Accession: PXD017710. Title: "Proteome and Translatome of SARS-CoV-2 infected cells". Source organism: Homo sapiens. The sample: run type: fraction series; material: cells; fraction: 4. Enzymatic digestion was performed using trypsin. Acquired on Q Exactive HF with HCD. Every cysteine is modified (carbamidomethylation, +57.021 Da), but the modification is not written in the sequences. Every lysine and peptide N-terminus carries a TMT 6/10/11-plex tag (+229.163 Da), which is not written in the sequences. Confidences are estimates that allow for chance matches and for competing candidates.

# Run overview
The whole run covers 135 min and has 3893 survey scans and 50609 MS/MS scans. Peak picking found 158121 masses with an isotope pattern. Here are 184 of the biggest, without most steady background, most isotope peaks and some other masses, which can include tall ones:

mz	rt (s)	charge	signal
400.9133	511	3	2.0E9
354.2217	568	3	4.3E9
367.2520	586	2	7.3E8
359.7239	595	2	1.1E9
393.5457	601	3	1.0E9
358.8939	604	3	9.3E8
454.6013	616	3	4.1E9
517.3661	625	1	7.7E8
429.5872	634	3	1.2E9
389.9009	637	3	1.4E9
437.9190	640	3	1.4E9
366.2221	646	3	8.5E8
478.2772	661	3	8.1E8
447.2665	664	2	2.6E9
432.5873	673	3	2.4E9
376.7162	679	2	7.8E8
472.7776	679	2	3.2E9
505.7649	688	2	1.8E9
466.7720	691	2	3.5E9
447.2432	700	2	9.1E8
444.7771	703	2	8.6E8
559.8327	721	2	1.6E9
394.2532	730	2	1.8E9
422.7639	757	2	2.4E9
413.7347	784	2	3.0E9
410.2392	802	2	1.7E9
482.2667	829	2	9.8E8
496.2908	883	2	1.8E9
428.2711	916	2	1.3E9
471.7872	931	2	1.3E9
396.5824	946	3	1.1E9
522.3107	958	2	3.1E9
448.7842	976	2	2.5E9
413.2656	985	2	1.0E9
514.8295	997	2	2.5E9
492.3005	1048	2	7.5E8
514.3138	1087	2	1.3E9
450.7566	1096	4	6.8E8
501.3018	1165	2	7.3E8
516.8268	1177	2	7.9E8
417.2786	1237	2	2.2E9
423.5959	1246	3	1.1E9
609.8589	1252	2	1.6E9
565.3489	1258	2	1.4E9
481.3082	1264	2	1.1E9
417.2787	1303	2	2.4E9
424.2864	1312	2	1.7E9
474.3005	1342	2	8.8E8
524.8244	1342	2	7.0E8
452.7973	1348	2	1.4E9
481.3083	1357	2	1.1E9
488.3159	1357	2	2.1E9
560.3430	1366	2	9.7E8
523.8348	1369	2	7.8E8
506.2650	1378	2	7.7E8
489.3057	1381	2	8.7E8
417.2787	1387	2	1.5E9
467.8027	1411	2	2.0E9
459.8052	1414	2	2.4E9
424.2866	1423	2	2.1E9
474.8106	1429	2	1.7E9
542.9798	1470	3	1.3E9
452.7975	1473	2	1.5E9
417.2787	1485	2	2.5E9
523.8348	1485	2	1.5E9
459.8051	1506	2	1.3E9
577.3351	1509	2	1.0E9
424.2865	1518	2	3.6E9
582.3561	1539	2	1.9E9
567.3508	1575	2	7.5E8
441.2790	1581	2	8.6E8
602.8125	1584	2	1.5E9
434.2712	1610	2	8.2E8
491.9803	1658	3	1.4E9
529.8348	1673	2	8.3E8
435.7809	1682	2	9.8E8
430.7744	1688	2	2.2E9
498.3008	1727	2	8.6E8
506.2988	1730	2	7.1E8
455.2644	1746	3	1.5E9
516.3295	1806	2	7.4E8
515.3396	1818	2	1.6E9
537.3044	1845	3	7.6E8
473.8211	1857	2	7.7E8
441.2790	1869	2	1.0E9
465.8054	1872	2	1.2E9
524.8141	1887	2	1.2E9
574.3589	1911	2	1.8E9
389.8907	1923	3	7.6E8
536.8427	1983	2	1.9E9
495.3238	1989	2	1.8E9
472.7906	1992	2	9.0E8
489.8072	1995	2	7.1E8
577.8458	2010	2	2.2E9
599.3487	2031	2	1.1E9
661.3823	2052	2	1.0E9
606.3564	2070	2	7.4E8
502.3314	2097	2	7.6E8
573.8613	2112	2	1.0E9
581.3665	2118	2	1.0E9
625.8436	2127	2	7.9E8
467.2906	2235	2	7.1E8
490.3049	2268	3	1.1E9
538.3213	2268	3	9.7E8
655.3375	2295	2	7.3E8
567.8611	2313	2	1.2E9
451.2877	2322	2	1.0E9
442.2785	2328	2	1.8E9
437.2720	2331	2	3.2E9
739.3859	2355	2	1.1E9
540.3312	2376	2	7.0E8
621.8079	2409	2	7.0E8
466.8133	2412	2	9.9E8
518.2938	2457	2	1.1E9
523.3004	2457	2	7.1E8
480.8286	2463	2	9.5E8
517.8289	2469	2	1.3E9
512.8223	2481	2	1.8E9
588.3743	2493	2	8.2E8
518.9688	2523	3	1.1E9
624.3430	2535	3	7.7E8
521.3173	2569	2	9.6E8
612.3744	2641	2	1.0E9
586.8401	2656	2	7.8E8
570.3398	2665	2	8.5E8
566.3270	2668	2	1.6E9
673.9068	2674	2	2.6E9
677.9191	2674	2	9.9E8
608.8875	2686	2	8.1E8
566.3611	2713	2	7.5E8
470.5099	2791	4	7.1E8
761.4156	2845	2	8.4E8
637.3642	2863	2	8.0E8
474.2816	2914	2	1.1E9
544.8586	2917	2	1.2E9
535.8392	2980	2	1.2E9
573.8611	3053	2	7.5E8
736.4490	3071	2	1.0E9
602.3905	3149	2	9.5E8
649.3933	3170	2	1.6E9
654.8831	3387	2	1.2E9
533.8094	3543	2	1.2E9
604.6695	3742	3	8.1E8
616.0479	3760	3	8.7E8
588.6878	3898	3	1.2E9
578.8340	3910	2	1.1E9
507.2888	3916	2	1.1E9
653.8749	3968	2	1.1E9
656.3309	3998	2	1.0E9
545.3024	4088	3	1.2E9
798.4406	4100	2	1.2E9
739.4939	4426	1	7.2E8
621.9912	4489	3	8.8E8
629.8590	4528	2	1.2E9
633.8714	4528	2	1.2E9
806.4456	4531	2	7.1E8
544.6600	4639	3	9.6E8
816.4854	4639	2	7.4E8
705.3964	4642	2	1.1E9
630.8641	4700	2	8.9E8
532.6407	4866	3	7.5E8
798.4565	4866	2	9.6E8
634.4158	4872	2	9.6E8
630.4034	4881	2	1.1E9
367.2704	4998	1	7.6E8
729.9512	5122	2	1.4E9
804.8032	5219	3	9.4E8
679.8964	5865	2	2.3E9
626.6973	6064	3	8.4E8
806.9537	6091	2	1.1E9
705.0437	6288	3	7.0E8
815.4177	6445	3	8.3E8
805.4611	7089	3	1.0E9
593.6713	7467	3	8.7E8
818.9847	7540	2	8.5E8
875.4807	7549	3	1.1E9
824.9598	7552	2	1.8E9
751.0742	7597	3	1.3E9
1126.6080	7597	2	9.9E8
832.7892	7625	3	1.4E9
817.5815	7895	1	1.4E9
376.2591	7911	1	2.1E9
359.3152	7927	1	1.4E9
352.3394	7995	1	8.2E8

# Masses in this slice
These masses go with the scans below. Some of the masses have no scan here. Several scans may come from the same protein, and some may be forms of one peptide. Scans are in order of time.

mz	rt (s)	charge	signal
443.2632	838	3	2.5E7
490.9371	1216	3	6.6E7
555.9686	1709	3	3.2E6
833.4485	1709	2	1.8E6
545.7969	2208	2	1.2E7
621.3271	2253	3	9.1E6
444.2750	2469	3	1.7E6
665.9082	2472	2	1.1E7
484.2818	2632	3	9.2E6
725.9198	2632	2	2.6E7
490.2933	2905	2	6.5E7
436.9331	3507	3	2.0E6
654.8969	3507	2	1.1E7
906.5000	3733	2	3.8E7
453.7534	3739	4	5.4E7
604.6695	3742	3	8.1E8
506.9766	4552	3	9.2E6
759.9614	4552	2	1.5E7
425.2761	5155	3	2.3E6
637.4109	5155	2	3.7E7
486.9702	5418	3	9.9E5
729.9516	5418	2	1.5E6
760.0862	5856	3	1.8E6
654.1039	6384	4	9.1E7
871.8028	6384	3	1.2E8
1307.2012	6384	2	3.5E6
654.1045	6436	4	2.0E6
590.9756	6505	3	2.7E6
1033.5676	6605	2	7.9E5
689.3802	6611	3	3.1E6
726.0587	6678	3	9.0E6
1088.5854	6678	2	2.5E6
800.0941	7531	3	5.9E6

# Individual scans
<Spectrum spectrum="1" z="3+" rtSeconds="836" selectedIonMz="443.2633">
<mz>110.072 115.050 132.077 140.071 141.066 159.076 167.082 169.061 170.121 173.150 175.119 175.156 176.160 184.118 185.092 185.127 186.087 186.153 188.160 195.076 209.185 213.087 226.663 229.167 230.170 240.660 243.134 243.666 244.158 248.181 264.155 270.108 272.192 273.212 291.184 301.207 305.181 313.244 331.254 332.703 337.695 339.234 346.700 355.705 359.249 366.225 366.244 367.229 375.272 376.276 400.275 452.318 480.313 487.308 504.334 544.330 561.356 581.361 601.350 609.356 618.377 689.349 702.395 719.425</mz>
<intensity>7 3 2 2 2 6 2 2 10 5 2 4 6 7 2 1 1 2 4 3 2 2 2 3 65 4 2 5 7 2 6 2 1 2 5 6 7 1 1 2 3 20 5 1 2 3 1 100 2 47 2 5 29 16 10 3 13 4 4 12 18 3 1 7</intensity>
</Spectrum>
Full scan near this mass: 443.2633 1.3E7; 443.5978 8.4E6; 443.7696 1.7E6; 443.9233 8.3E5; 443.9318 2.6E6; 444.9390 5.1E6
Ions assigned:
ion	m/z
y1	376.28
y2	504.33
y3	561.36
y4	618.38
y5	719.43
b1	367.23
b1++	184.12
b2	480.31
b2++	240.66
b3	609.36
b3++	305.18
b4++	355.71
y1-NH3	359.25
y2-NH3	487.31
y2-NH3++	244.16
y3-NH3	544.33
y4-NH3	601.35
y5-NH3	702.40
b4-H2O++	346.70
a1	339.23
a2	452.32
a3	581.36
int(GG)	115.05
int(TG-H2O)	141.07
int(TG)	159.08
int(GQ)	186.09
int(LE)	243.13
H immonium	110.07
intact tag	230.17
Call: HLETGGQK
Confidence: very high
Other contenders: none in contention
From: Golgi-specific brefeldin A-resistance guanine nucleotide exchange factor 1 (GBF1, Q92538)

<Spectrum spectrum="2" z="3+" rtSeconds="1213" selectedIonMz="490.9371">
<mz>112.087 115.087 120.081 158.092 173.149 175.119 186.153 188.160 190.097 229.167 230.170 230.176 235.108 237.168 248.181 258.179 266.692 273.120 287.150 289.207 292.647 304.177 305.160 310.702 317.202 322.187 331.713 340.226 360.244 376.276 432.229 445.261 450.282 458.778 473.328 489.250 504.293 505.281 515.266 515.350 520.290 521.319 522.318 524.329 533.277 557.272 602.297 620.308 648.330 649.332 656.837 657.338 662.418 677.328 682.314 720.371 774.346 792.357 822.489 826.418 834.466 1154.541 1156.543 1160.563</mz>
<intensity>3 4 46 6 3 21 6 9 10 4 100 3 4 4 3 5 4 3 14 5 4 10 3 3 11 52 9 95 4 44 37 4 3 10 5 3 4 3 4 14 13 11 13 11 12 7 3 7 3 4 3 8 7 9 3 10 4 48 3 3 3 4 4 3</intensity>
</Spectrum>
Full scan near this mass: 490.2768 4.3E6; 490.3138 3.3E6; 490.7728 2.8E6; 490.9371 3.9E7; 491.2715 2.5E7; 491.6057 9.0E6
Ions assigned:
ion	m/z
y1	376.28
y2++	266.69
y3++	340.23
y7++	520.29
b1	317.20
b2	432.23
b3	533.28
b4	620.31
b5	677.33
b6	792.36
y2-NH3	515.35
y2-NH3++	258.18
y3-NH3	662.42
y3-NH3++	331.71
y5-NH3	834.47
b3-H2O	515.27
b4-H2O	602.30
b6-H2O	774.35
a1	289.21
a3	505.28
a5	649.33
int(FR)	304.18
R-NH3 immonium	112.09
F immonium	120.08
intact tag	230.17
Call: SDTSGDFRK
Confidence: very high
Other contenders: none in contention
From: Annexin A2 (ANXA2, P07355) (or a close relative)

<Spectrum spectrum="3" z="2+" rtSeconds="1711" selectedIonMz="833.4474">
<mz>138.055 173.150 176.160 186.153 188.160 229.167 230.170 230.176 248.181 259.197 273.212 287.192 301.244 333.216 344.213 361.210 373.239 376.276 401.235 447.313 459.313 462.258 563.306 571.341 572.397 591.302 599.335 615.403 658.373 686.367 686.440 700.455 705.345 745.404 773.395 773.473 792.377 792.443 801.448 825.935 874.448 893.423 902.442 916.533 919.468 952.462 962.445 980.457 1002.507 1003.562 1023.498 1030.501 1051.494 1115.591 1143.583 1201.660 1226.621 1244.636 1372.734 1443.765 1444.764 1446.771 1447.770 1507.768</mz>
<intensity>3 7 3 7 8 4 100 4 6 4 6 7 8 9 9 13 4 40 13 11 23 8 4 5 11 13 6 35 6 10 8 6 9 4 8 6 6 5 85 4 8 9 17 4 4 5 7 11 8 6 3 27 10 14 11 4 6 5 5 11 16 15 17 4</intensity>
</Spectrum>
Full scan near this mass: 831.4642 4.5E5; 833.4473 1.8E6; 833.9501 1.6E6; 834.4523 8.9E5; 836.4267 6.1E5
Ions assigned:
ion	m/z
y1	376.28
b1	287.19
b2	344.21
b3	401.24
b5	599.34
b6	686.37
b7	773.40
b8	902.44
b9	1030.50
b10	1143.58
y2-CH4SO	459.31
y3-CH4SO	572.40
y4-CH4SO	700.46
y6-CH4SO	916.53
y7-CH4SO	1003.56
y9-CH4SO	1201.66
b11-CH4SO	1226.62
a1	259.20
a3	373.24
a5	571.34
a6	658.37
a7	745.40
a8	874.45
a9	1002.51
a10	1115.59
p-CH4SO++	801.45
intact tag	230.17
Call: GGGPTSSEQIM[+15.9949]K
Confidence: very high
Other contenders: none in contention
From: Apoptosis regulator BAX (BAX, Q07812)
Looks chimeric with: MTENSTSAPAAK (2+), giving y2 447.31, b2 462.26, b3 591.30, y4 615.40, y5 686.44, b4 705.35, y6 773.47, b5 792.38, b6 893.42, b7 980.46, b8 1051.49

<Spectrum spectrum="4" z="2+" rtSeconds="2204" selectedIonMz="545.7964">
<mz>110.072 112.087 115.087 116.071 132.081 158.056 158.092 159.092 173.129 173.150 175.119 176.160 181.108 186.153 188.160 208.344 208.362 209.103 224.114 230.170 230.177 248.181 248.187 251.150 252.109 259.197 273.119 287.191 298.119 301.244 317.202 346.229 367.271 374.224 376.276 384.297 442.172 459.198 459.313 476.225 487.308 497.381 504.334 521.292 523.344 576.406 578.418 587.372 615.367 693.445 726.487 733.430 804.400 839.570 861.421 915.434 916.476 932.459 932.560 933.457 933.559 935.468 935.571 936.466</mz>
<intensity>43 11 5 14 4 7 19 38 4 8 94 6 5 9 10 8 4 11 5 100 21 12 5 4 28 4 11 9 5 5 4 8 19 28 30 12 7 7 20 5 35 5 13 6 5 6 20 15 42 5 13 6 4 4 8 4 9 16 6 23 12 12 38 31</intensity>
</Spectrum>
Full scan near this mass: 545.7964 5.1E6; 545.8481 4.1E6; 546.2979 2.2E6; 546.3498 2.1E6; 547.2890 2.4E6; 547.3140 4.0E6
Ions assigned:
ion	m/z
y1	175.12
y3	476.23
y6	804.40
b1	287.19
b2	374.22
b3	487.31
b4	615.37
b6	916.48
y1-NH3	158.09
y2-NH3	273.12
y3-NH3	459.20
a1	259.20
a2	346.23
a3	459.31
a4	587.37
R-NH3 immonium	112.09
W immonium	159.09
intact tag	230.17
Call: GSLQWDR
Confidence: high
Other contenders: none in contention
From: 5'-nucleotidase domain-containing protein 2 (NT5DC2, Q9H857)

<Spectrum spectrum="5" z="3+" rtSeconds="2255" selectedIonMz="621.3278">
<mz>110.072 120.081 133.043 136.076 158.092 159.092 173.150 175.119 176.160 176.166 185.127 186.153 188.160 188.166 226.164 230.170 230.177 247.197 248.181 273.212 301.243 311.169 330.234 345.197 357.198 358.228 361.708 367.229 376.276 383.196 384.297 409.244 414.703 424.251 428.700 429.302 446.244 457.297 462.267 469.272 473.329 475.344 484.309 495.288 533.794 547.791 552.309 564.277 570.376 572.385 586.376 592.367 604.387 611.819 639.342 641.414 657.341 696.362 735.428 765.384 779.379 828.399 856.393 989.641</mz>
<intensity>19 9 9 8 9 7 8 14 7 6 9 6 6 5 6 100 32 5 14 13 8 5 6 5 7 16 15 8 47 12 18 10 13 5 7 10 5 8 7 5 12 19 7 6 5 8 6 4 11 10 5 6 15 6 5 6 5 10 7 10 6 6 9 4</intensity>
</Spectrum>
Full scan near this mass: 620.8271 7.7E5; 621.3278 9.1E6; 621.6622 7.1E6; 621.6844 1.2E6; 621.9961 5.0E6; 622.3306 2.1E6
Ions assigned:
ion	m/z
y1	376.28
y2	475.34
y3	604.39
y4	735.43
b1	367.23
b2	424.25
b3	495.29
b4	552.31
b5	639.34
b6	696.36
b7	856.39
b7++	428.70
b10++	564.28
y3-H2O	586.38
b5-H2O++	311.17
a7	828.40
H immonium	110.07
C(cam) immonium	133.04
intact tag	230.17
Call: HGAGSGCLGTMEVK
Confidence: very high
Other contenders: none in contention
From: Partitioning defective 6 homolog beta (PARD6B, Q9BYG5)

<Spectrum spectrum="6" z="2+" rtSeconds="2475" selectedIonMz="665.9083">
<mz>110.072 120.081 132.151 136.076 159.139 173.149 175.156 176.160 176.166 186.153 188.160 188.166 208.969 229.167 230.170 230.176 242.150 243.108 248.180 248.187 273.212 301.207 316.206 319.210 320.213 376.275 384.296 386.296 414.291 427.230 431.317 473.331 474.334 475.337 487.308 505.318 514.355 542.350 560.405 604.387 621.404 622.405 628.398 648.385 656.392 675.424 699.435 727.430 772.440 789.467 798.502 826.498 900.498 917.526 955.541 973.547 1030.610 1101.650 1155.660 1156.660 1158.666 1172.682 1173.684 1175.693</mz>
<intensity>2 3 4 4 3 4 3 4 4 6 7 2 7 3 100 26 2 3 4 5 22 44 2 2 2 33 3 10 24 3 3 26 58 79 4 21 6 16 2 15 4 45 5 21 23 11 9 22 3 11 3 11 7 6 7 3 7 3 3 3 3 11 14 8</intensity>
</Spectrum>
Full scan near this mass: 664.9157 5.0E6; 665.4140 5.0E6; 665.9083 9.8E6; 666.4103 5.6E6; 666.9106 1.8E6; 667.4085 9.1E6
Ions assigned:
ion	m/z
y1	376.28
y2	505.32
y3	604.39
y4	675.42
y5	789.47
y6	917.53
y7	1030.61
b1	301.21
b2	414.29
b3	542.35
b4	656.39
b5	727.43
b6	826.50
b7	955.54
y2-H2O	487.31
y5-NH3	772.44
y6-NH3	900.50
a1	273.21
a2	386.30
a3	514.36
a4	628.40
a5	699.44
a6	798.50
int(LQNA)	427.23
intact tag	230.17
Call: ALQNAVEK
Confidence: very high
Other contenders: none in contention
From: Hepatitis A virus cellular receptor 1 (HAVCR1, Q96D42)

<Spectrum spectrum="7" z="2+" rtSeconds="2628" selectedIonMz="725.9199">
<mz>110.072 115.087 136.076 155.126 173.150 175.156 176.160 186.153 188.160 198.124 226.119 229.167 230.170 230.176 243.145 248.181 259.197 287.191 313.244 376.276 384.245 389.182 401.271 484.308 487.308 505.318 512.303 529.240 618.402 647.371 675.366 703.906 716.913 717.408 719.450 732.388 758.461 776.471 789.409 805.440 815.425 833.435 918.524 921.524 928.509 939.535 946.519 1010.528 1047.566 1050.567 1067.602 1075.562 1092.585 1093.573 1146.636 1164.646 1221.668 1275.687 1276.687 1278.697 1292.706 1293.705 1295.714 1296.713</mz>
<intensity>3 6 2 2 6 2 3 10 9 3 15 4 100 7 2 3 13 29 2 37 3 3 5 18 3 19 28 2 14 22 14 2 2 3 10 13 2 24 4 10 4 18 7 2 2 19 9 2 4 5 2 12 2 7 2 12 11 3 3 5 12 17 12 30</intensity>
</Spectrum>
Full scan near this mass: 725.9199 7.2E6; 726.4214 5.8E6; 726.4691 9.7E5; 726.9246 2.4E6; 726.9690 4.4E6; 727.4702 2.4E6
Ions assigned:
ion	m/z
y1	376.28
y2	505.32
y3	618.40
y4	719.45
y5	776.47
y6	939.54
y7	1067.60
y8	1164.65
b1	287.19
b2	384.25
b3	512.30
b4	675.37
b5	732.39
b6	833.44
b7	946.52
b8	1075.56
y2-H2O	487.31
y5-H2O	758.46
y6-H2O	921.52
y7-NH3	1050.57
y8-H2O	1146.64
b6-H2O	815.43
b7-H2O	928.51
a1	259.20
a3	484.31
a4	647.37
a6	805.44
a7	918.52
a8	1047.57
p-H2O++	716.91
p-NH3++	717.41
int(PQ-CO)	198.12
int(PQ)	226.12
int(PQY)	389.18
Y immonium	136.08
intact tag	230.17
Call: GPQYGTLEK
Confidence: very high
Other contenders: none in contention
From: Protein kinase C and casein kinase substrate in neurons protein 3 (PACSIN3, Q9UKS6)

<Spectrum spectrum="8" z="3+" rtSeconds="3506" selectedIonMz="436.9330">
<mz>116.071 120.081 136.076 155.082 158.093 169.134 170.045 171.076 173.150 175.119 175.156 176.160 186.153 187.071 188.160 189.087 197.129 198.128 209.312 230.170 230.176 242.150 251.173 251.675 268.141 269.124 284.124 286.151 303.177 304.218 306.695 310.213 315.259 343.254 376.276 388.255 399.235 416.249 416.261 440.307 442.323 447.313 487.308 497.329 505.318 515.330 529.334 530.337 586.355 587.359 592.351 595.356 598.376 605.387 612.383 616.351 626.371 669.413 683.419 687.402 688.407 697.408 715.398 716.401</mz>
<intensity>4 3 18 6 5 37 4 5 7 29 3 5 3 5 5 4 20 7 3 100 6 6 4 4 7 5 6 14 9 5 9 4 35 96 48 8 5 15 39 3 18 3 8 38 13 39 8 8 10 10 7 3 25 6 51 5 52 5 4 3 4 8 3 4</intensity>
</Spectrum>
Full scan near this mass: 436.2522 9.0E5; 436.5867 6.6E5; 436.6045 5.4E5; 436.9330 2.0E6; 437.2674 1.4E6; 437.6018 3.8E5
Ions assigned:
ion	m/z
y1	175.12
y2	303.18
y3	416.26
y4	515.33
y5	612.38
y5++	306.70
y6	683.42
b1	343.25
b2	440.31
b3	497.33
b4	626.37
b5	697.41
y1-NH3	158.09
y2-NH3	286.15
y3-NH3	399.24
y5-NH3	595.36
a1	315.26
a4	598.38
a5	669.41
int(PG)	155.08
int(PV-CO)	169.13
int(GE)	187.07
int(PV)	197.13
int(IQ)	242.15
int(PGE)	284.12
int(PVI)	310.21
intact tag	230.17
Call: LPGEAPVIQR
Confidence: very high
Other contenders: none in contention
From: Golgi-specific brefeldin A-resistance guanine nucleotide exchange factor 1 (GBF1, Q92538)

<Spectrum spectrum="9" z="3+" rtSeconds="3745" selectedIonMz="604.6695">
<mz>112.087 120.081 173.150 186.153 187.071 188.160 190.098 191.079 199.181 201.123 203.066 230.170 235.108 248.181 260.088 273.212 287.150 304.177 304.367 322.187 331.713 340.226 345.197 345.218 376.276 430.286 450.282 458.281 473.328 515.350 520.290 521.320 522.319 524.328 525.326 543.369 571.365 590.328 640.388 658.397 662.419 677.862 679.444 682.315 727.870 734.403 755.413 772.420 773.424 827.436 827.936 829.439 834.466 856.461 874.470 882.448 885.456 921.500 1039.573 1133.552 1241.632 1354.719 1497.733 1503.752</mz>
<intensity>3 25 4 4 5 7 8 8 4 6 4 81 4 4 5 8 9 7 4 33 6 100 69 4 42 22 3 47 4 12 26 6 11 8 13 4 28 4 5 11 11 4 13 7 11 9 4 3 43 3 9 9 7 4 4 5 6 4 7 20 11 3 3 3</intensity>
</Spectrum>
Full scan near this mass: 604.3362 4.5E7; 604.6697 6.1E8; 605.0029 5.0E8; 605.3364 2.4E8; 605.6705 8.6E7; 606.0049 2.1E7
Against scan 2, the neutral mass is about 341.20 Da heavier. Shared peaks include that scan's y1, y3++ and y7++. Moved by the same mass: scan 2's b1 to 658.40 (b4 here), b2 to 773.42 (b5 here), b3 to 874.47 (b6 here), b6 to 1133.55 (b9 here).
Ions assigned:
ion	m/z
y1	376.28
y3	679.44
y3++	340.23
y7	1039.57
y7++	520.29
y9	1241.63
y10	1354.72
y10++	677.86
y11++	734.40
b1	345.20
b2	458.28
b3	571.37
b4	658.40
b5	773.42
b6	874.47
b9	1133.55
y2-NH3	515.35
y3-NH3	662.42
y3-NH3++	331.71
y5-NH3	834.47
y6-NH3	921.50
b4-H2O	640.39
b5-H2O	755.41
b6-H2O	856.46
a2	430.29
a3	543.37
int(IS)	201.12
int(SD)	203.07
int(SGD)	260.09
int(FR)	304.18
R-NH3 immonium	112.09
F immonium	120.08
intact tag	230.17
Call: DIISDTSGDFRK
Confidence: very high
Other contenders: none in contention
From: Annexin A2 (ANXA2, P07355) (or a close relative)

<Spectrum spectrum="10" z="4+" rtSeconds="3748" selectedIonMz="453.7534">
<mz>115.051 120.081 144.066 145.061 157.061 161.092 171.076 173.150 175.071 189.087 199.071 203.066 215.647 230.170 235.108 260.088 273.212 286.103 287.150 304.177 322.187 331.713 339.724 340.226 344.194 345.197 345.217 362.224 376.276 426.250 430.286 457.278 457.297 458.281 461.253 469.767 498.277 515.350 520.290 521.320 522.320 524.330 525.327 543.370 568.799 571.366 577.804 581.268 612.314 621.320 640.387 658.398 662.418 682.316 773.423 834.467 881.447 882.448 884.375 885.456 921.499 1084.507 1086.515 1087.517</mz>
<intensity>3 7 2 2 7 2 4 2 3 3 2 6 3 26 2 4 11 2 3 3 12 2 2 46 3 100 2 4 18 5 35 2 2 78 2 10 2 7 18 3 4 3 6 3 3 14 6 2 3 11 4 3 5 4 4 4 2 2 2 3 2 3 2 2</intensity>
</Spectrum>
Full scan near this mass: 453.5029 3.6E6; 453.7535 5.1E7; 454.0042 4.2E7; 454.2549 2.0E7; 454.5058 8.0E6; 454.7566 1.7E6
The same neutral mass as scan 9, at another charge and at about the same time. The peaks in common include that scan's b1, b2, b3, b4, b5, y1, y3++ and y7++.
Ions assigned:
ion	m/z
y1	376.28
y3++	340.23
y5++	426.25
y6++	469.77
y7++	520.29
y8++	577.80
y9++	621.32
b1	345.20
b2	458.28
b3	571.37
b4	658.40
b5	773.42
y2-NH3	515.35
y3-NH3	662.42
y3-NH3++	331.71
y5-NH3	834.47
y6-NH3	921.50
y6-NH3++	461.25
y8-H2O++	568.80
y9-H2O++	612.31
b4-H2O	640.39
a2	430.29
a3	543.37
int(SG)	145.06
int(TS-CO)	161.09
int(TS-H2O)	171.08
int(SD-CO)	175.07
int(TS)	189.09
int(SD)	203.07
int(SGD)	260.09
int(FR)	304.18
F immonium	120.08
intact tag	230.17
Call: DIISDTSGDFRK
Confidence: very high
Other contenders: none in contention
From: Annexin A2 (ANXA2, P07355) (or a close relative)

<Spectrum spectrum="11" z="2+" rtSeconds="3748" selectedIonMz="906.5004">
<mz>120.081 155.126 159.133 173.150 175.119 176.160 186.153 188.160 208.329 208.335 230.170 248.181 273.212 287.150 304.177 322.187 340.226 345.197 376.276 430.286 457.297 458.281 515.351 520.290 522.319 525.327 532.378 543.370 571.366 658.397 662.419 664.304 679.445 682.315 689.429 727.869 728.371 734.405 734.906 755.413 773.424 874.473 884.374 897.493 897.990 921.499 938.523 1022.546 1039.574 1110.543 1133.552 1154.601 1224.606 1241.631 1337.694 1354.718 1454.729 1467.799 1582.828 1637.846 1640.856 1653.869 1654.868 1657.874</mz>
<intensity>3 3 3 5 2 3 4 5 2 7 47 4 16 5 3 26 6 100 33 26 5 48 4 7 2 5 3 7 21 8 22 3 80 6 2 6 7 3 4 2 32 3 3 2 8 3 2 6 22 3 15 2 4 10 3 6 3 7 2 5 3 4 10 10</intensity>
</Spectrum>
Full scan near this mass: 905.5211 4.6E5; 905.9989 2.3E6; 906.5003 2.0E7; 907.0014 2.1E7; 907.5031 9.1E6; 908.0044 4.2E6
Same neutral mass as scan 9, at another charge and at about the same time. Recurring here: scan 9's b9, y1, y3, y7, y7++, y9, y10 and y11++.
Ions assigned:
ion	m/z
y1	376.28
y2	532.38
y3	679.45
y6	938.52
y7	1039.57
y7++	520.29
y8	1154.60
y9	1241.63
y10	1354.72
y11	1467.80
y11++	734.41
b1	345.20
b2	458.28
b3	571.37
b4	658.40
b5	773.42
b6	874.47
b9	1133.55
y2-NH3	515.35
y3-NH3	662.42
y6-NH3	921.50
y7-NH3	1022.55
y9-NH3	1224.61
y10-NH3	1337.69
b5-H2O	755.41
a2	430.29
a3	543.37
p-H2O++	897.49
p-NH3++	897.99
int(FR)	304.18
F immonium	120.08
intact tag	230.17
y11++ isotope	734.91
Call: DIISDTSGDFRK
Confidence: very high
Other contenders: none in contention
From: Annexin A2 (ANXA2, P07355) (or a close relative)

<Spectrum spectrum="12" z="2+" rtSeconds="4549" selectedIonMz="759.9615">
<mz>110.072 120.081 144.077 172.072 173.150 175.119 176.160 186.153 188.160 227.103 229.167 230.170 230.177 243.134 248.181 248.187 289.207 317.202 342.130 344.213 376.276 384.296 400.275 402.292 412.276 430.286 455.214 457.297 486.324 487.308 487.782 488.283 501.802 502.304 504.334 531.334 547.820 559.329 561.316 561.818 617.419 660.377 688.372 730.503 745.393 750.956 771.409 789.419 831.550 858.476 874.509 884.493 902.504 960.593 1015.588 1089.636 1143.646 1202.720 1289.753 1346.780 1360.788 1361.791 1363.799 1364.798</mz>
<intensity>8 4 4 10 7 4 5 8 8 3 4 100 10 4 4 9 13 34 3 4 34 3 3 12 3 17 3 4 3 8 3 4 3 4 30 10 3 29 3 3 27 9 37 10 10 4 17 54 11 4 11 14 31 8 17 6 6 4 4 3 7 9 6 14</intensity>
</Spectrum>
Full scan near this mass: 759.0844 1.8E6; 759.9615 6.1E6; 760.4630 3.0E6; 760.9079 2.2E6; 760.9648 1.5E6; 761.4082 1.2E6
Ions assigned:
ion	m/z
y1	376.28
y2	504.33
y3	617.42
y4	730.50
y5	831.55
y6	960.59
y7	1089.64
y8	1202.72
b1	317.20
b2	430.29
b3	559.33
b4	688.37
b5	789.42
b6	902.50
b7	1015.59
b8	1143.65
y2-H2O	486.32
y2-NH3	487.31
b2-H2O	412.28
b5-H2O	771.41
b6-H2O	884.49
a1	289.21
a2	402.29
a3	531.33
a4	660.38
a6	874.51
p-H2O++	750.96
int(LE)	243.13
intact tag	230.17
Call: SLEETIIQK
Confidence: very high
Other contenders: none in contention
From: Golgi-specific brefeldin A-resistance guanine nucleotide exchange factor 1 (GBF1, Q92538)

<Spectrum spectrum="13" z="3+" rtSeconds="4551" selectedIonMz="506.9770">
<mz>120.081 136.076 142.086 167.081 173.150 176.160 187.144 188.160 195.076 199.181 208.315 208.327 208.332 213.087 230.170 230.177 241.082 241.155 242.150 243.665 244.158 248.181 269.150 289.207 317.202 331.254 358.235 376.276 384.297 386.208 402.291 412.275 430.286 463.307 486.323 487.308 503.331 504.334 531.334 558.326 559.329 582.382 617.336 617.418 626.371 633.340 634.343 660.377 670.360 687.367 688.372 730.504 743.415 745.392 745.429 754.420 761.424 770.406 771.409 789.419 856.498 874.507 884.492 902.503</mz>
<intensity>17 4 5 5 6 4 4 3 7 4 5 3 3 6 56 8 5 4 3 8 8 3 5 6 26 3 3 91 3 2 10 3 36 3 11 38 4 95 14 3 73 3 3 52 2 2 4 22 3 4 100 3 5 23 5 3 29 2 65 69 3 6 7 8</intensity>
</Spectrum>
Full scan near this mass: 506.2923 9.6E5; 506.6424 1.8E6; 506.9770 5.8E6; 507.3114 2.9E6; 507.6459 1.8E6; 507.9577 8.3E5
Same neutral mass as scan 12, in a different charge state and at about the same time. The peaks in common include that scan's b3, b4, b5, b6, y1, y2, y3 and y4.
Ions assigned:
ion	m/z
y1	376.28
y2	504.33
y3	617.42
y4	730.50
b1	317.20
b2	430.29
b3	559.33
b4	688.37
b5	789.42
b6	902.50
y2-H2O	486.32
y2-NH3	487.31
y2-NH3++	244.16
b2-H2O	412.28
b4-H2O	670.36
b5-H2O	771.41
b6-H2O	884.49
a1	289.21
a2	402.29
a3	531.33
a4	660.38
a5	761.42
a6	874.51
int(IQ)	242.15
intact tag	230.17
Call: SLEETIIQK
Confidence: very high
Other contenders: none in contention
From: Golgi-specific brefeldin A-resistance guanine nucleotide exchange factor 1 (GBF1, Q92538)

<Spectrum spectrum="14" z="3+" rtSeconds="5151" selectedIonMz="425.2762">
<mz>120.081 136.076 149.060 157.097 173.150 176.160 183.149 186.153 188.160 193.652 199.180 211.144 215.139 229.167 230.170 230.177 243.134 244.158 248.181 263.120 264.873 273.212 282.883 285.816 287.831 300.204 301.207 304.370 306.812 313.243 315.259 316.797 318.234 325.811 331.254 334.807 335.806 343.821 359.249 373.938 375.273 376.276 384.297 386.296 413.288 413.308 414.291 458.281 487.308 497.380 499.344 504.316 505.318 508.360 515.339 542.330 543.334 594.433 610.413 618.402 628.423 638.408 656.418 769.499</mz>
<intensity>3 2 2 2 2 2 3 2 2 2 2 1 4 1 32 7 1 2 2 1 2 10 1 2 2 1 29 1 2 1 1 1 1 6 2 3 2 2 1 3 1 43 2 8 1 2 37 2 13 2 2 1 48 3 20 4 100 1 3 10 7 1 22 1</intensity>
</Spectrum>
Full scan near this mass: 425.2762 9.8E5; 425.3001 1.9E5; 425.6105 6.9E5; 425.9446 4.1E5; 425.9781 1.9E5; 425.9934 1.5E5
Ions assigned:
ion	m/z
y1	376.28
y2	505.32
y3	618.40
y6++	487.31
b1	301.21
b2	414.29
b3	543.33
b4	656.42
b5	769.50
y1-NH3	359.25
y2-H2O++	244.16
b4-H2O	638.41
a1	273.21
a2	386.30
a3	515.34
a4	628.42
int(IE-CO)	215.14
int(IE)	243.13
intact tag	230.17
Call: AIELLEK
Confidence: very high
Other contenders: none in contention
From: Protein lin-7 homolog C (LIN7C, Q9NUP9) (or a close relative)

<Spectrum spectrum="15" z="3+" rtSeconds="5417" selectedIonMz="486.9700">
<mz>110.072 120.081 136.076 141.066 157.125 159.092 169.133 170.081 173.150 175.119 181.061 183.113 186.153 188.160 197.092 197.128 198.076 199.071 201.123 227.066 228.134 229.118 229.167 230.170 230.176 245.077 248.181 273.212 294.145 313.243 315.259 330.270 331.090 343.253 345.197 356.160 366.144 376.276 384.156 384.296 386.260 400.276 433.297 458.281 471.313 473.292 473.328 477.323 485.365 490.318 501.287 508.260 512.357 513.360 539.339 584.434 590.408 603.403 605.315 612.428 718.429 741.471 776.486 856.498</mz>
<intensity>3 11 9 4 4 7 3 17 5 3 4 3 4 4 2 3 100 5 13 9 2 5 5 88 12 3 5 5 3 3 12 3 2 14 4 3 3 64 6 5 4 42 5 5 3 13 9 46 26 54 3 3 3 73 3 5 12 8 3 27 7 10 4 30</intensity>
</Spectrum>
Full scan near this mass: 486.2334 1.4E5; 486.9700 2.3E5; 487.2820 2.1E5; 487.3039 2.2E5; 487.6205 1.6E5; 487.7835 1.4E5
Ions assigned:
ion	m/z
y1	376.28
y2	490.32
y3	603.40
y4	718.43
b1	343.25
b2	400.28
b3	513.36
b4	612.43
b5	741.47
b6	856.50
y2-NH3	473.29
a1	315.26
a3	485.37
a4	584.43
int(VE-CO)	201.12
int(ED-H2O)	227.07
int(LN)	228.13
int(VE)	229.12
int(ED)	245.08
intact tag	230.17
Call: IGLVEDLNK
Confidence: very high
Other contenders: none in contention
From: Nipped-B-like protein (NIPBL, Q6KC79)

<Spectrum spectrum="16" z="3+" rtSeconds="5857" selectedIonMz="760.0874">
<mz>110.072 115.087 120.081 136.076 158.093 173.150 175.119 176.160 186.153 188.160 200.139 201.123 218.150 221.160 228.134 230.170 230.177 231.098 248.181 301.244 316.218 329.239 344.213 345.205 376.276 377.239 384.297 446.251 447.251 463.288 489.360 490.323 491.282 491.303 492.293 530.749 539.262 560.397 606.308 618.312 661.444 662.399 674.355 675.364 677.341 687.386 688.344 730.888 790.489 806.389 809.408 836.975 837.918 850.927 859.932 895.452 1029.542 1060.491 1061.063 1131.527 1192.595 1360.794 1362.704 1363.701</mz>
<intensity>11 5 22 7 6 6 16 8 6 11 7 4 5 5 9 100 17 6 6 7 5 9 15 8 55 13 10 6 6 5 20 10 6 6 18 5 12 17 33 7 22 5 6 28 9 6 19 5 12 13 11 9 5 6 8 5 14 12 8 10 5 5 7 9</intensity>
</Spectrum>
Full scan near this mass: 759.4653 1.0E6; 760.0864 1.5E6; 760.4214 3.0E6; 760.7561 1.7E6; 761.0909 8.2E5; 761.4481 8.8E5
Ions assigned:
ion	m/z
y1	376.28
y2	489.36
y3	560.40
y4	661.44
y5	790.49
y13++	836.98
b1	344.21
b2	491.28
b3	606.31
b4	677.34
b5	806.39
b7++	539.26
b10++	688.34
b12++	809.41
b13++	859.93
b14++	895.45
b7-NH3	1060.49
b7-NH3++	530.75
b8-NH3	1131.53
b13-H2O++	850.93
a1	316.22
a2	463.29
int(LN-CO)	200.14
int(LN)	228.13
int(ET)	231.10
F immonium	120.08
intact tag	230.17
Call: NFDAERDALNIETAIK
Confidence: very high
Other contenders: none in contention
From: Annexin A2 (ANXA2, P07355) (or a close relative)

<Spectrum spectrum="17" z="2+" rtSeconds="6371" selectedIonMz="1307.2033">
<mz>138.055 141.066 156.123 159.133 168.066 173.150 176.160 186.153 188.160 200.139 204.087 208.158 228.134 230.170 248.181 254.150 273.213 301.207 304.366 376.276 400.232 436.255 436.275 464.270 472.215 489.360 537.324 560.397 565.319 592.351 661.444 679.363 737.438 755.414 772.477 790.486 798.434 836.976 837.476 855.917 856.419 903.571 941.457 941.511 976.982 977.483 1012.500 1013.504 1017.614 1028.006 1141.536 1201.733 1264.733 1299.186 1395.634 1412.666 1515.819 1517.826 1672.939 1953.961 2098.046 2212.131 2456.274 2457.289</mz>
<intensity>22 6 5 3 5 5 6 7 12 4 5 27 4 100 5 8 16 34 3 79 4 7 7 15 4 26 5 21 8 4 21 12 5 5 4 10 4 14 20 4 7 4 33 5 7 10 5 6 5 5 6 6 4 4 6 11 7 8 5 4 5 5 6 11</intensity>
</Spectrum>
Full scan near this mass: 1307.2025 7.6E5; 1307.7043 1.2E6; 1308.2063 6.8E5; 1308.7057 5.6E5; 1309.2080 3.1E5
Relative to scan 16, the neutral mass is about 335.15 Da heavier. Recurring here: that scan's y1, y2, y3, y4, y5 and y13++. Moved by the same mass, divided by the ion's charge: that scan's b1 to 679.36 (b4 here), b3 to 941.46 (b6 here), b4 to 1012.50 (b7 here), b5 to 1141.54 (b8 here), b10++ to 855.92 (b13++ here).
Ions assigned:
ion	m/z
y1	376.28
y2	489.36
y3	560.40
y4	661.44
y5	790.49
y6	903.57
y7	1017.61
y9	1201.73
y13	1672.94
y13++	836.98
b1	301.21
b2	464.27
b3	565.32
b4	679.36
b6	941.46
b7	1012.50
b8	1141.54
b10	1412.67
b13++	855.92
b15++	976.98
y5-H2O	772.48
b10-NH3	1395.63
a1	273.21
a2	436.28
a3	537.32
int(LN-CO)	200.14
int(LN)	228.13
int(DAER)	472.22
intact tag	230.17
y13++ isotope	837.48
b13++ isotope	856.42
b15++ isotope	977.48
Call: AYTNFDAERDALNIETAIK
Confidence: very high
Other contenders: none in contention
From: Annexin A2 (ANXA2, P07355) (or a close relative)

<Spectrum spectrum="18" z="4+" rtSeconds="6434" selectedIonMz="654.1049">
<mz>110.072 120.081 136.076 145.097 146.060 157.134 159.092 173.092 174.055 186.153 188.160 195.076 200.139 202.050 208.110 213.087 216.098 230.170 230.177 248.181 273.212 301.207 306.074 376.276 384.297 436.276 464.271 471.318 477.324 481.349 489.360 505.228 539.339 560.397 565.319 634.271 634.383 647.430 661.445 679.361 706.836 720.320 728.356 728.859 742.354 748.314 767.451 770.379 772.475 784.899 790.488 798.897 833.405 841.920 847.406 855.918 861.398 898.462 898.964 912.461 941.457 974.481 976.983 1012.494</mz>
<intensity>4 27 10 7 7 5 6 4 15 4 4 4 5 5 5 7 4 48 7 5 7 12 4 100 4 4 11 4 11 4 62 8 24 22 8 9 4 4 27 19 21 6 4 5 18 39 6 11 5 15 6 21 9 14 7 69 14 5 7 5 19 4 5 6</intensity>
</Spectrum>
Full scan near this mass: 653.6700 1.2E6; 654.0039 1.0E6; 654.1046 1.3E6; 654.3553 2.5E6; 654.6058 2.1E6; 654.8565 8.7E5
The same neutral mass as scan 17, at another charge. The peaks in common include scan 17's b7, b13++, b15++, y1, y2, y3, y4 and y5.
Ions assigned:
ion	m/z
y1	376.28
y2	489.36
y3	560.40
y4	661.45
y5	790.49
b1	301.21
b2	464.27
b3	565.32
b4	679.36
b6	941.46
b7	1012.49
b10++	706.84
b11++	742.35
b12++	798.90
b13++	855.92
b14++	912.46
b15++	976.98
y5-H2O	772.48
b13-NH3++	847.41
a1	273.21
a2	436.28
int(TA-CO)	145.10
int(TA)	173.09
int(TN)	216.10
F immonium	120.08
Y immonium	136.08
intact tag	230.17
Call: AYTNFDAERDALNIETAIK
Confidence: very high
Other contenders: none in contention
From: Annexin A2 (ANXA2, P07355) (or a close relative)

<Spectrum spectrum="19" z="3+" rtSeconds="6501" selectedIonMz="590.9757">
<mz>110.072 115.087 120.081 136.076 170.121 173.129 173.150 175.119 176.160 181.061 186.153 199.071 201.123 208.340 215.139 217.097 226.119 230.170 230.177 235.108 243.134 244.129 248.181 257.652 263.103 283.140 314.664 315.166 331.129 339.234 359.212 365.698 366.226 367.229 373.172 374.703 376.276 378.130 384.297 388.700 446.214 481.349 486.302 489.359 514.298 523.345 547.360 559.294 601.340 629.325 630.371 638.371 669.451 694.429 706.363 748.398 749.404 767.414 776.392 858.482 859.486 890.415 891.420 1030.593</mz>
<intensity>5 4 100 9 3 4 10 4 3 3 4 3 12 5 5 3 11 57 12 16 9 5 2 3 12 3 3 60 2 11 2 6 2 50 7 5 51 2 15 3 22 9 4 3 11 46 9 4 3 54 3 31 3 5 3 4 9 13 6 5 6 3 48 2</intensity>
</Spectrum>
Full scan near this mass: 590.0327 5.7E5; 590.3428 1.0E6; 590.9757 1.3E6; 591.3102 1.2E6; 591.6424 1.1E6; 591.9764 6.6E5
Ions assigned:
ion	m/z
y1	376.28
y2	523.35
y3	638.37
y4	767.41
b1	367.23
b2	514.30
b2++	257.65
b3	629.33
b3++	315.17
b4	776.39
b4++	388.70
b5	891.42
b5++	446.21
y4-H2O	749.40
a1	339.23
a2	486.30
a4	748.40
int(LE-CO)	215.14
int(FD-CO)	235.11
int(LE)	243.13
int(FD)	263.10
int(DFD)	378.13
H immonium	110.07
F immonium	120.08
intact tag	230.17
Call: HFDFDLEDFK
Confidence: very high
Other contenders: none in contention
From: Nipped-B-like protein (NIPBL, Q6KC79)

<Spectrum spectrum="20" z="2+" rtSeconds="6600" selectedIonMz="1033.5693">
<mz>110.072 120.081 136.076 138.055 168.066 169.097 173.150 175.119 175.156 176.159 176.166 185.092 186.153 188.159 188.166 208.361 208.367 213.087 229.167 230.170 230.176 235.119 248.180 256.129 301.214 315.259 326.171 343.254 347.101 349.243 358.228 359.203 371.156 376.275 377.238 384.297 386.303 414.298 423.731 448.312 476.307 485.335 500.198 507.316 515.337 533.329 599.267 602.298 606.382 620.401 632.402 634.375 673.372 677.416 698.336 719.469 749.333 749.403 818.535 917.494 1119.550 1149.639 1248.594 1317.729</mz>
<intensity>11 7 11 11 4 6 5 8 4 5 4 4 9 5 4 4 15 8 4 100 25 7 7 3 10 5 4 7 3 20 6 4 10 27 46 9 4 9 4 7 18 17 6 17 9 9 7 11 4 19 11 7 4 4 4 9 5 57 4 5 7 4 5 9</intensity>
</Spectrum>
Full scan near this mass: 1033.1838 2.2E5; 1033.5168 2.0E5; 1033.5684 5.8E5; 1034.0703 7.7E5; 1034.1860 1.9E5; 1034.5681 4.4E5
Ions assigned:
ion	m/z
y1	376.28
y2	507.32
y3	620.40
y4	719.47
y5	818.54
y8	1149.64
y10	1317.73
b1	377.24
b2	476.31
b3	533.33
b4	634.38
b5	749.40
b7	917.49
b9	1119.55
b10	1248.59
a1	349.24
a2	448.31
a4	606.38
int(PAS)	256.13
int(GTDP)	371.16
int(PASDE)	500.20
int(PASDEV)	599.27
F immonium	120.08
intact tag	230.17
Call: FVGTDPASDEVVLMK
Confidence: very high
Other contenders: none in contention
From: Golgi-specific brefeldin A-resistance guanine nucleotide exchange factor 1 (GBF1, Q92538)

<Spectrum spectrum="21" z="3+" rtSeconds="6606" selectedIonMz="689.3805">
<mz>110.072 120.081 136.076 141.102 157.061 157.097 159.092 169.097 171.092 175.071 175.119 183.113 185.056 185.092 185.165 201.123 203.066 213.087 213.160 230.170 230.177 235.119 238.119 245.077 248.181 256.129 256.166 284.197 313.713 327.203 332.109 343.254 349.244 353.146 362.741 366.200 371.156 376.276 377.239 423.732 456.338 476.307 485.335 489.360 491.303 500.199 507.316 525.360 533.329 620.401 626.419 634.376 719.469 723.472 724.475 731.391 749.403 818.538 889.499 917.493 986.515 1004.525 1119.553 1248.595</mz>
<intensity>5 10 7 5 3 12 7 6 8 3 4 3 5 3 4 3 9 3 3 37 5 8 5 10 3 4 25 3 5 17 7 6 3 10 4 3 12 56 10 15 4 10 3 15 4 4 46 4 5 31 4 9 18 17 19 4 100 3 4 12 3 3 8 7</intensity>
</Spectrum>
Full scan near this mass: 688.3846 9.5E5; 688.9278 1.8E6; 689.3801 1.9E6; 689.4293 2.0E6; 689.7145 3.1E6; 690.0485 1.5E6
The same neutral mass as scan 20, at another charge and at about the same time. Shared peaks include scan 20's b7, b9, b10, y1, y2, y3, y4 and y5.
Ions assigned:
ion	m/z
y1	376.28
y2	507.32
y3	620.40
y4	719.47
y5	818.54
b1	377.24
b2	476.31
b3	533.33
b4	634.38
b5	749.40
b7	917.49
b8	1004.53
b9	1119.55
b10	1248.60
b5-H2O	731.39
b8-H2O	986.52
a1	349.24
a7	889.50
int(PA-CO)	141.10
int(VG)	157.10
int(PA)	169.10
int(SD-CO)	175.07
int(SD-H2O)	185.06
int(DP-CO)	185.09
int(VL-CO)	185.17
int(SD)	203.07
int(DP)	213.09
int(VL)	213.16
int(PAS-H2O)	238.12
int(DE)	245.08
int(PAS)	256.13
int(SDE)	332.11
int(GTDP)	371.16
int(PASDE)	500.20
F immonium	120.08
intact tag	230.17
Call: FVGTDPASDEVVLMK
Confidence: very high
Other contenders: none in contention
From: Golgi-specific brefeldin A-resistance guanine nucleotide exchange factor 1 (GBF1, Q92538)

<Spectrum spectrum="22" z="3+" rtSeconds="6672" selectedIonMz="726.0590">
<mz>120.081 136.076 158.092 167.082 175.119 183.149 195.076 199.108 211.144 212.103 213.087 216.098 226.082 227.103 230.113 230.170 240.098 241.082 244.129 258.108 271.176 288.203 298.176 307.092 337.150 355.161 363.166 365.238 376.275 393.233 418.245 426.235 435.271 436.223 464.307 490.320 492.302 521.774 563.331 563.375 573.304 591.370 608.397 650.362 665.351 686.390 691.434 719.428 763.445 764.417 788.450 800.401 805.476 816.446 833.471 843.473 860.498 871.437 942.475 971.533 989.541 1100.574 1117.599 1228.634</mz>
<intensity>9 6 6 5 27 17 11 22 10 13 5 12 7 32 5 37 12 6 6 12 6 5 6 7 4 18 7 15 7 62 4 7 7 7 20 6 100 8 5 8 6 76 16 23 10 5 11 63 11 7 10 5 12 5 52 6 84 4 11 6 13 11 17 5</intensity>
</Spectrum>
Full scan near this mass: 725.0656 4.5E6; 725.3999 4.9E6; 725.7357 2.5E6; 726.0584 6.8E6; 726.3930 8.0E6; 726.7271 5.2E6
Ions assigned:
ion	m/z
y1	175.12
y2	288.20
y3	435.27
y4	563.33
y5	650.36
y6	763.45
y7	860.50
y8	989.54
y9	1117.60
b1	393.23
b2	492.30
b3	591.37
b4	719.43
b5	833.47
y1-NH3	158.09
y2-NH3	271.18
y3-NH3	418.25
y7-NH3	843.47
y8-H2O	971.53
y9-NH3	1100.57
y10-H2O	1228.63
b5-NH3	816.45
a1	365.24
a2	464.31
a3	563.38
a4	691.43
a5	805.48
int(PL-CO)	183.15
int(PE-CO)	199.11
int(PL)	211.14
int(NP)	212.10
int(SQ)	216.10
int(PE)	227.10
int(EQ-CO)	230.11
int(EQ-H2O)	240.10
int(EQ)	258.11
int(PLS)	298.18
int(PEQ-H2O)	337.15
int(PEQ)	355.16
int(SQF)	363.17
int(PLSQ)	426.24
int(PLSQF)	573.30
int(PLSQFL)	686.39
F immonium	120.08
Y immonium	136.08
intact tag	230.17
Call: YVVQNPEQEPLSQFLR
Confidence: very high
Other contenders: none in contention
From: Protein POF1B (POF1B, Q8WVV4)

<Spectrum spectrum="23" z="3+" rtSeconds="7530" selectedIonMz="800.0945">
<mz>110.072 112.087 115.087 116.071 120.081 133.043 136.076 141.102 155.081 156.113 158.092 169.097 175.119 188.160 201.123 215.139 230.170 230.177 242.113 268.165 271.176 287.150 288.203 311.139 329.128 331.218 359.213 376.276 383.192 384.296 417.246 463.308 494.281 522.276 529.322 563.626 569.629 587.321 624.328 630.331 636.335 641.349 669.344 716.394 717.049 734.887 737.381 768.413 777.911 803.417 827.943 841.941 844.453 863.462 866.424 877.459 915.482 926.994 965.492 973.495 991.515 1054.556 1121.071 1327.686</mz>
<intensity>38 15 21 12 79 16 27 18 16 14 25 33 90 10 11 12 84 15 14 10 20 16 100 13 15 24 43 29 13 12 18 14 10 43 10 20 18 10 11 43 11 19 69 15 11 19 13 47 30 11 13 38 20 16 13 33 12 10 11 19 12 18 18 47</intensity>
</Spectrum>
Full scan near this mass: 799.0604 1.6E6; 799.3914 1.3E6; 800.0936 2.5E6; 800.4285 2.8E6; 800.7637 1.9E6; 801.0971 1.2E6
Ions assigned:
ion	m/z
y1	175.12
y2	288.20
y3	417.25
y6	716.39
y7	844.45
y8	973.50
y12	1327.69
b1	359.21
b2	522.28
b3	669.34
b4	768.41
b5	915.48
b11++	777.91
b12++	841.94
b13++	877.46
b14++	926.99
b15++	991.52
y1-NH3	158.09
y2-NH3	271.18
b6-NH3	1054.56
a1	331.22
a2	494.28
a3	641.35
int(PG)	155.08
int(SI)	201.12
int(PGS)	242.11
int(YF)	311.14
R-NH3 immonium	112.09
F immonium	120.08
Y immonium	136.08
intact tag	230.17
Call: EYFVFRPGSIEQAVEEIR
Confidence: very high
Other contenders: none in contention
From: Tumor protein p63-regulated gene 1-like protein (TPRG1L, Q5T0D9)

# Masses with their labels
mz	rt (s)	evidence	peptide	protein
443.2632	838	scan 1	HLETGGQK	GBF1
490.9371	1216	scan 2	SDTSGDFRK	ANXA2 (or a close relative)
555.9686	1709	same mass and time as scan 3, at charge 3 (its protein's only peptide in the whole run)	GGGPTSSEQIM[+15.9949]K	BAX (rests on one peptide)
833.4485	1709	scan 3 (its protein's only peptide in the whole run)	GGGPTSSEQIM[+15.9949]K	BAX (rests on one peptide)
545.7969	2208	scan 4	GSLQWDR	NT5DC2
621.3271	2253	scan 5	HGAGSGCLGTMEVK	PARD6B
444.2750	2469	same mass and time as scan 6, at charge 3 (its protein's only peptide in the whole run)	ALQNAVEK	HAVCR1 (rests on one peptide)
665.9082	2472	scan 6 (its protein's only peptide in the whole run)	ALQNAVEK	HAVCR1 (rests on one peptide)
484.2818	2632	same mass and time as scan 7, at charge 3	GPQYGTLEK	PACSIN3
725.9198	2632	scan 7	GPQYGTLEK	PACSIN3
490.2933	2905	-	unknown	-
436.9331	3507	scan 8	LPGEAPVIQR	GBF1
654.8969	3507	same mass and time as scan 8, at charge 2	LPGEAPVIQR	GBF1
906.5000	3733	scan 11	DIISDTSGDFRK	ANXA2 (or a close relative)
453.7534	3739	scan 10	DIISDTSGDFRK	ANXA2 (or a close relative)
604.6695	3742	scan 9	DIISDTSGDFRK	ANXA2 (or a close relative)
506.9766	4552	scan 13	SLEETIIQK	GBF1
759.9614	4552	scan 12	SLEETIIQK	GBF1
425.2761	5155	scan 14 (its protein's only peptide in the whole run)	AIELLEK	LIN7C (or a close relative) (rests on one peptide)
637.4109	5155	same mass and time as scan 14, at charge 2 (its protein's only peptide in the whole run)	AIELLEK	LIN7C (or a close relative) (rests on one peptide)
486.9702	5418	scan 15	IGLVEDLNK	NIPBL
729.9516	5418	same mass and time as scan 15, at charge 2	IGLVEDLNK	NIPBL
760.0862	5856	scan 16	NFDAERDALNIETAIK	ANXA2 (or a close relative)
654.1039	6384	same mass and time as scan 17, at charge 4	AYTNFDAERDALNIETAIK	ANXA2 (or a close relative)
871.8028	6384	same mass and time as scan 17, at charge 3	AYTNFDAERDALNIETAIK	ANXA2 (or a close relative)
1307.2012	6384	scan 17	AYTNFDAERDALNIETAIK	ANXA2 (or a close relative)
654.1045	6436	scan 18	AYTNFDAERDALNIETAIK	ANXA2 (or a close relative)
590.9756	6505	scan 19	HFDFDLEDFK	NIPBL
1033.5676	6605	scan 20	FVGTDPASDEVVLMK	GBF1
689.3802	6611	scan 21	FVGTDPASDEVVLMK	GBF1
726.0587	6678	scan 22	YVVQNPEQEPLSQFLR	POF1B
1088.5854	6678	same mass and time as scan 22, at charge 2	YVVQNPEQEPLSQFLR	POF1B
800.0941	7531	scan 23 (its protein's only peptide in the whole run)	EYFVFRPGSIEQAVEEIR	TPRG1L (rests on one peptide)

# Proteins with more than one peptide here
- Scans 1, 8, 12, 13, 20 and 21: 4 peptides of Golgi-specific brefeldin A-resistance guanine nucleotide exchange factor 1 (GBF1, Q92538). These scans cover residues 121-135, 792-801, 946-954 and 1523-1530 of its 1860 residues.
- Scans 2, 9, 10, 11, 16, 17 and 18: 4 peptides of Annexin A2 (ANXA2, P07355). These scans cover residues 29-47 and 158-169 of its 339 residues. Each could also come from a close relative.
- Scans 15 and 19: 2 peptides of Nipped-B-like protein (NIPBL, Q6KC79). These scans cover residues 989-997 and 2153-2162 of its 2804 residues.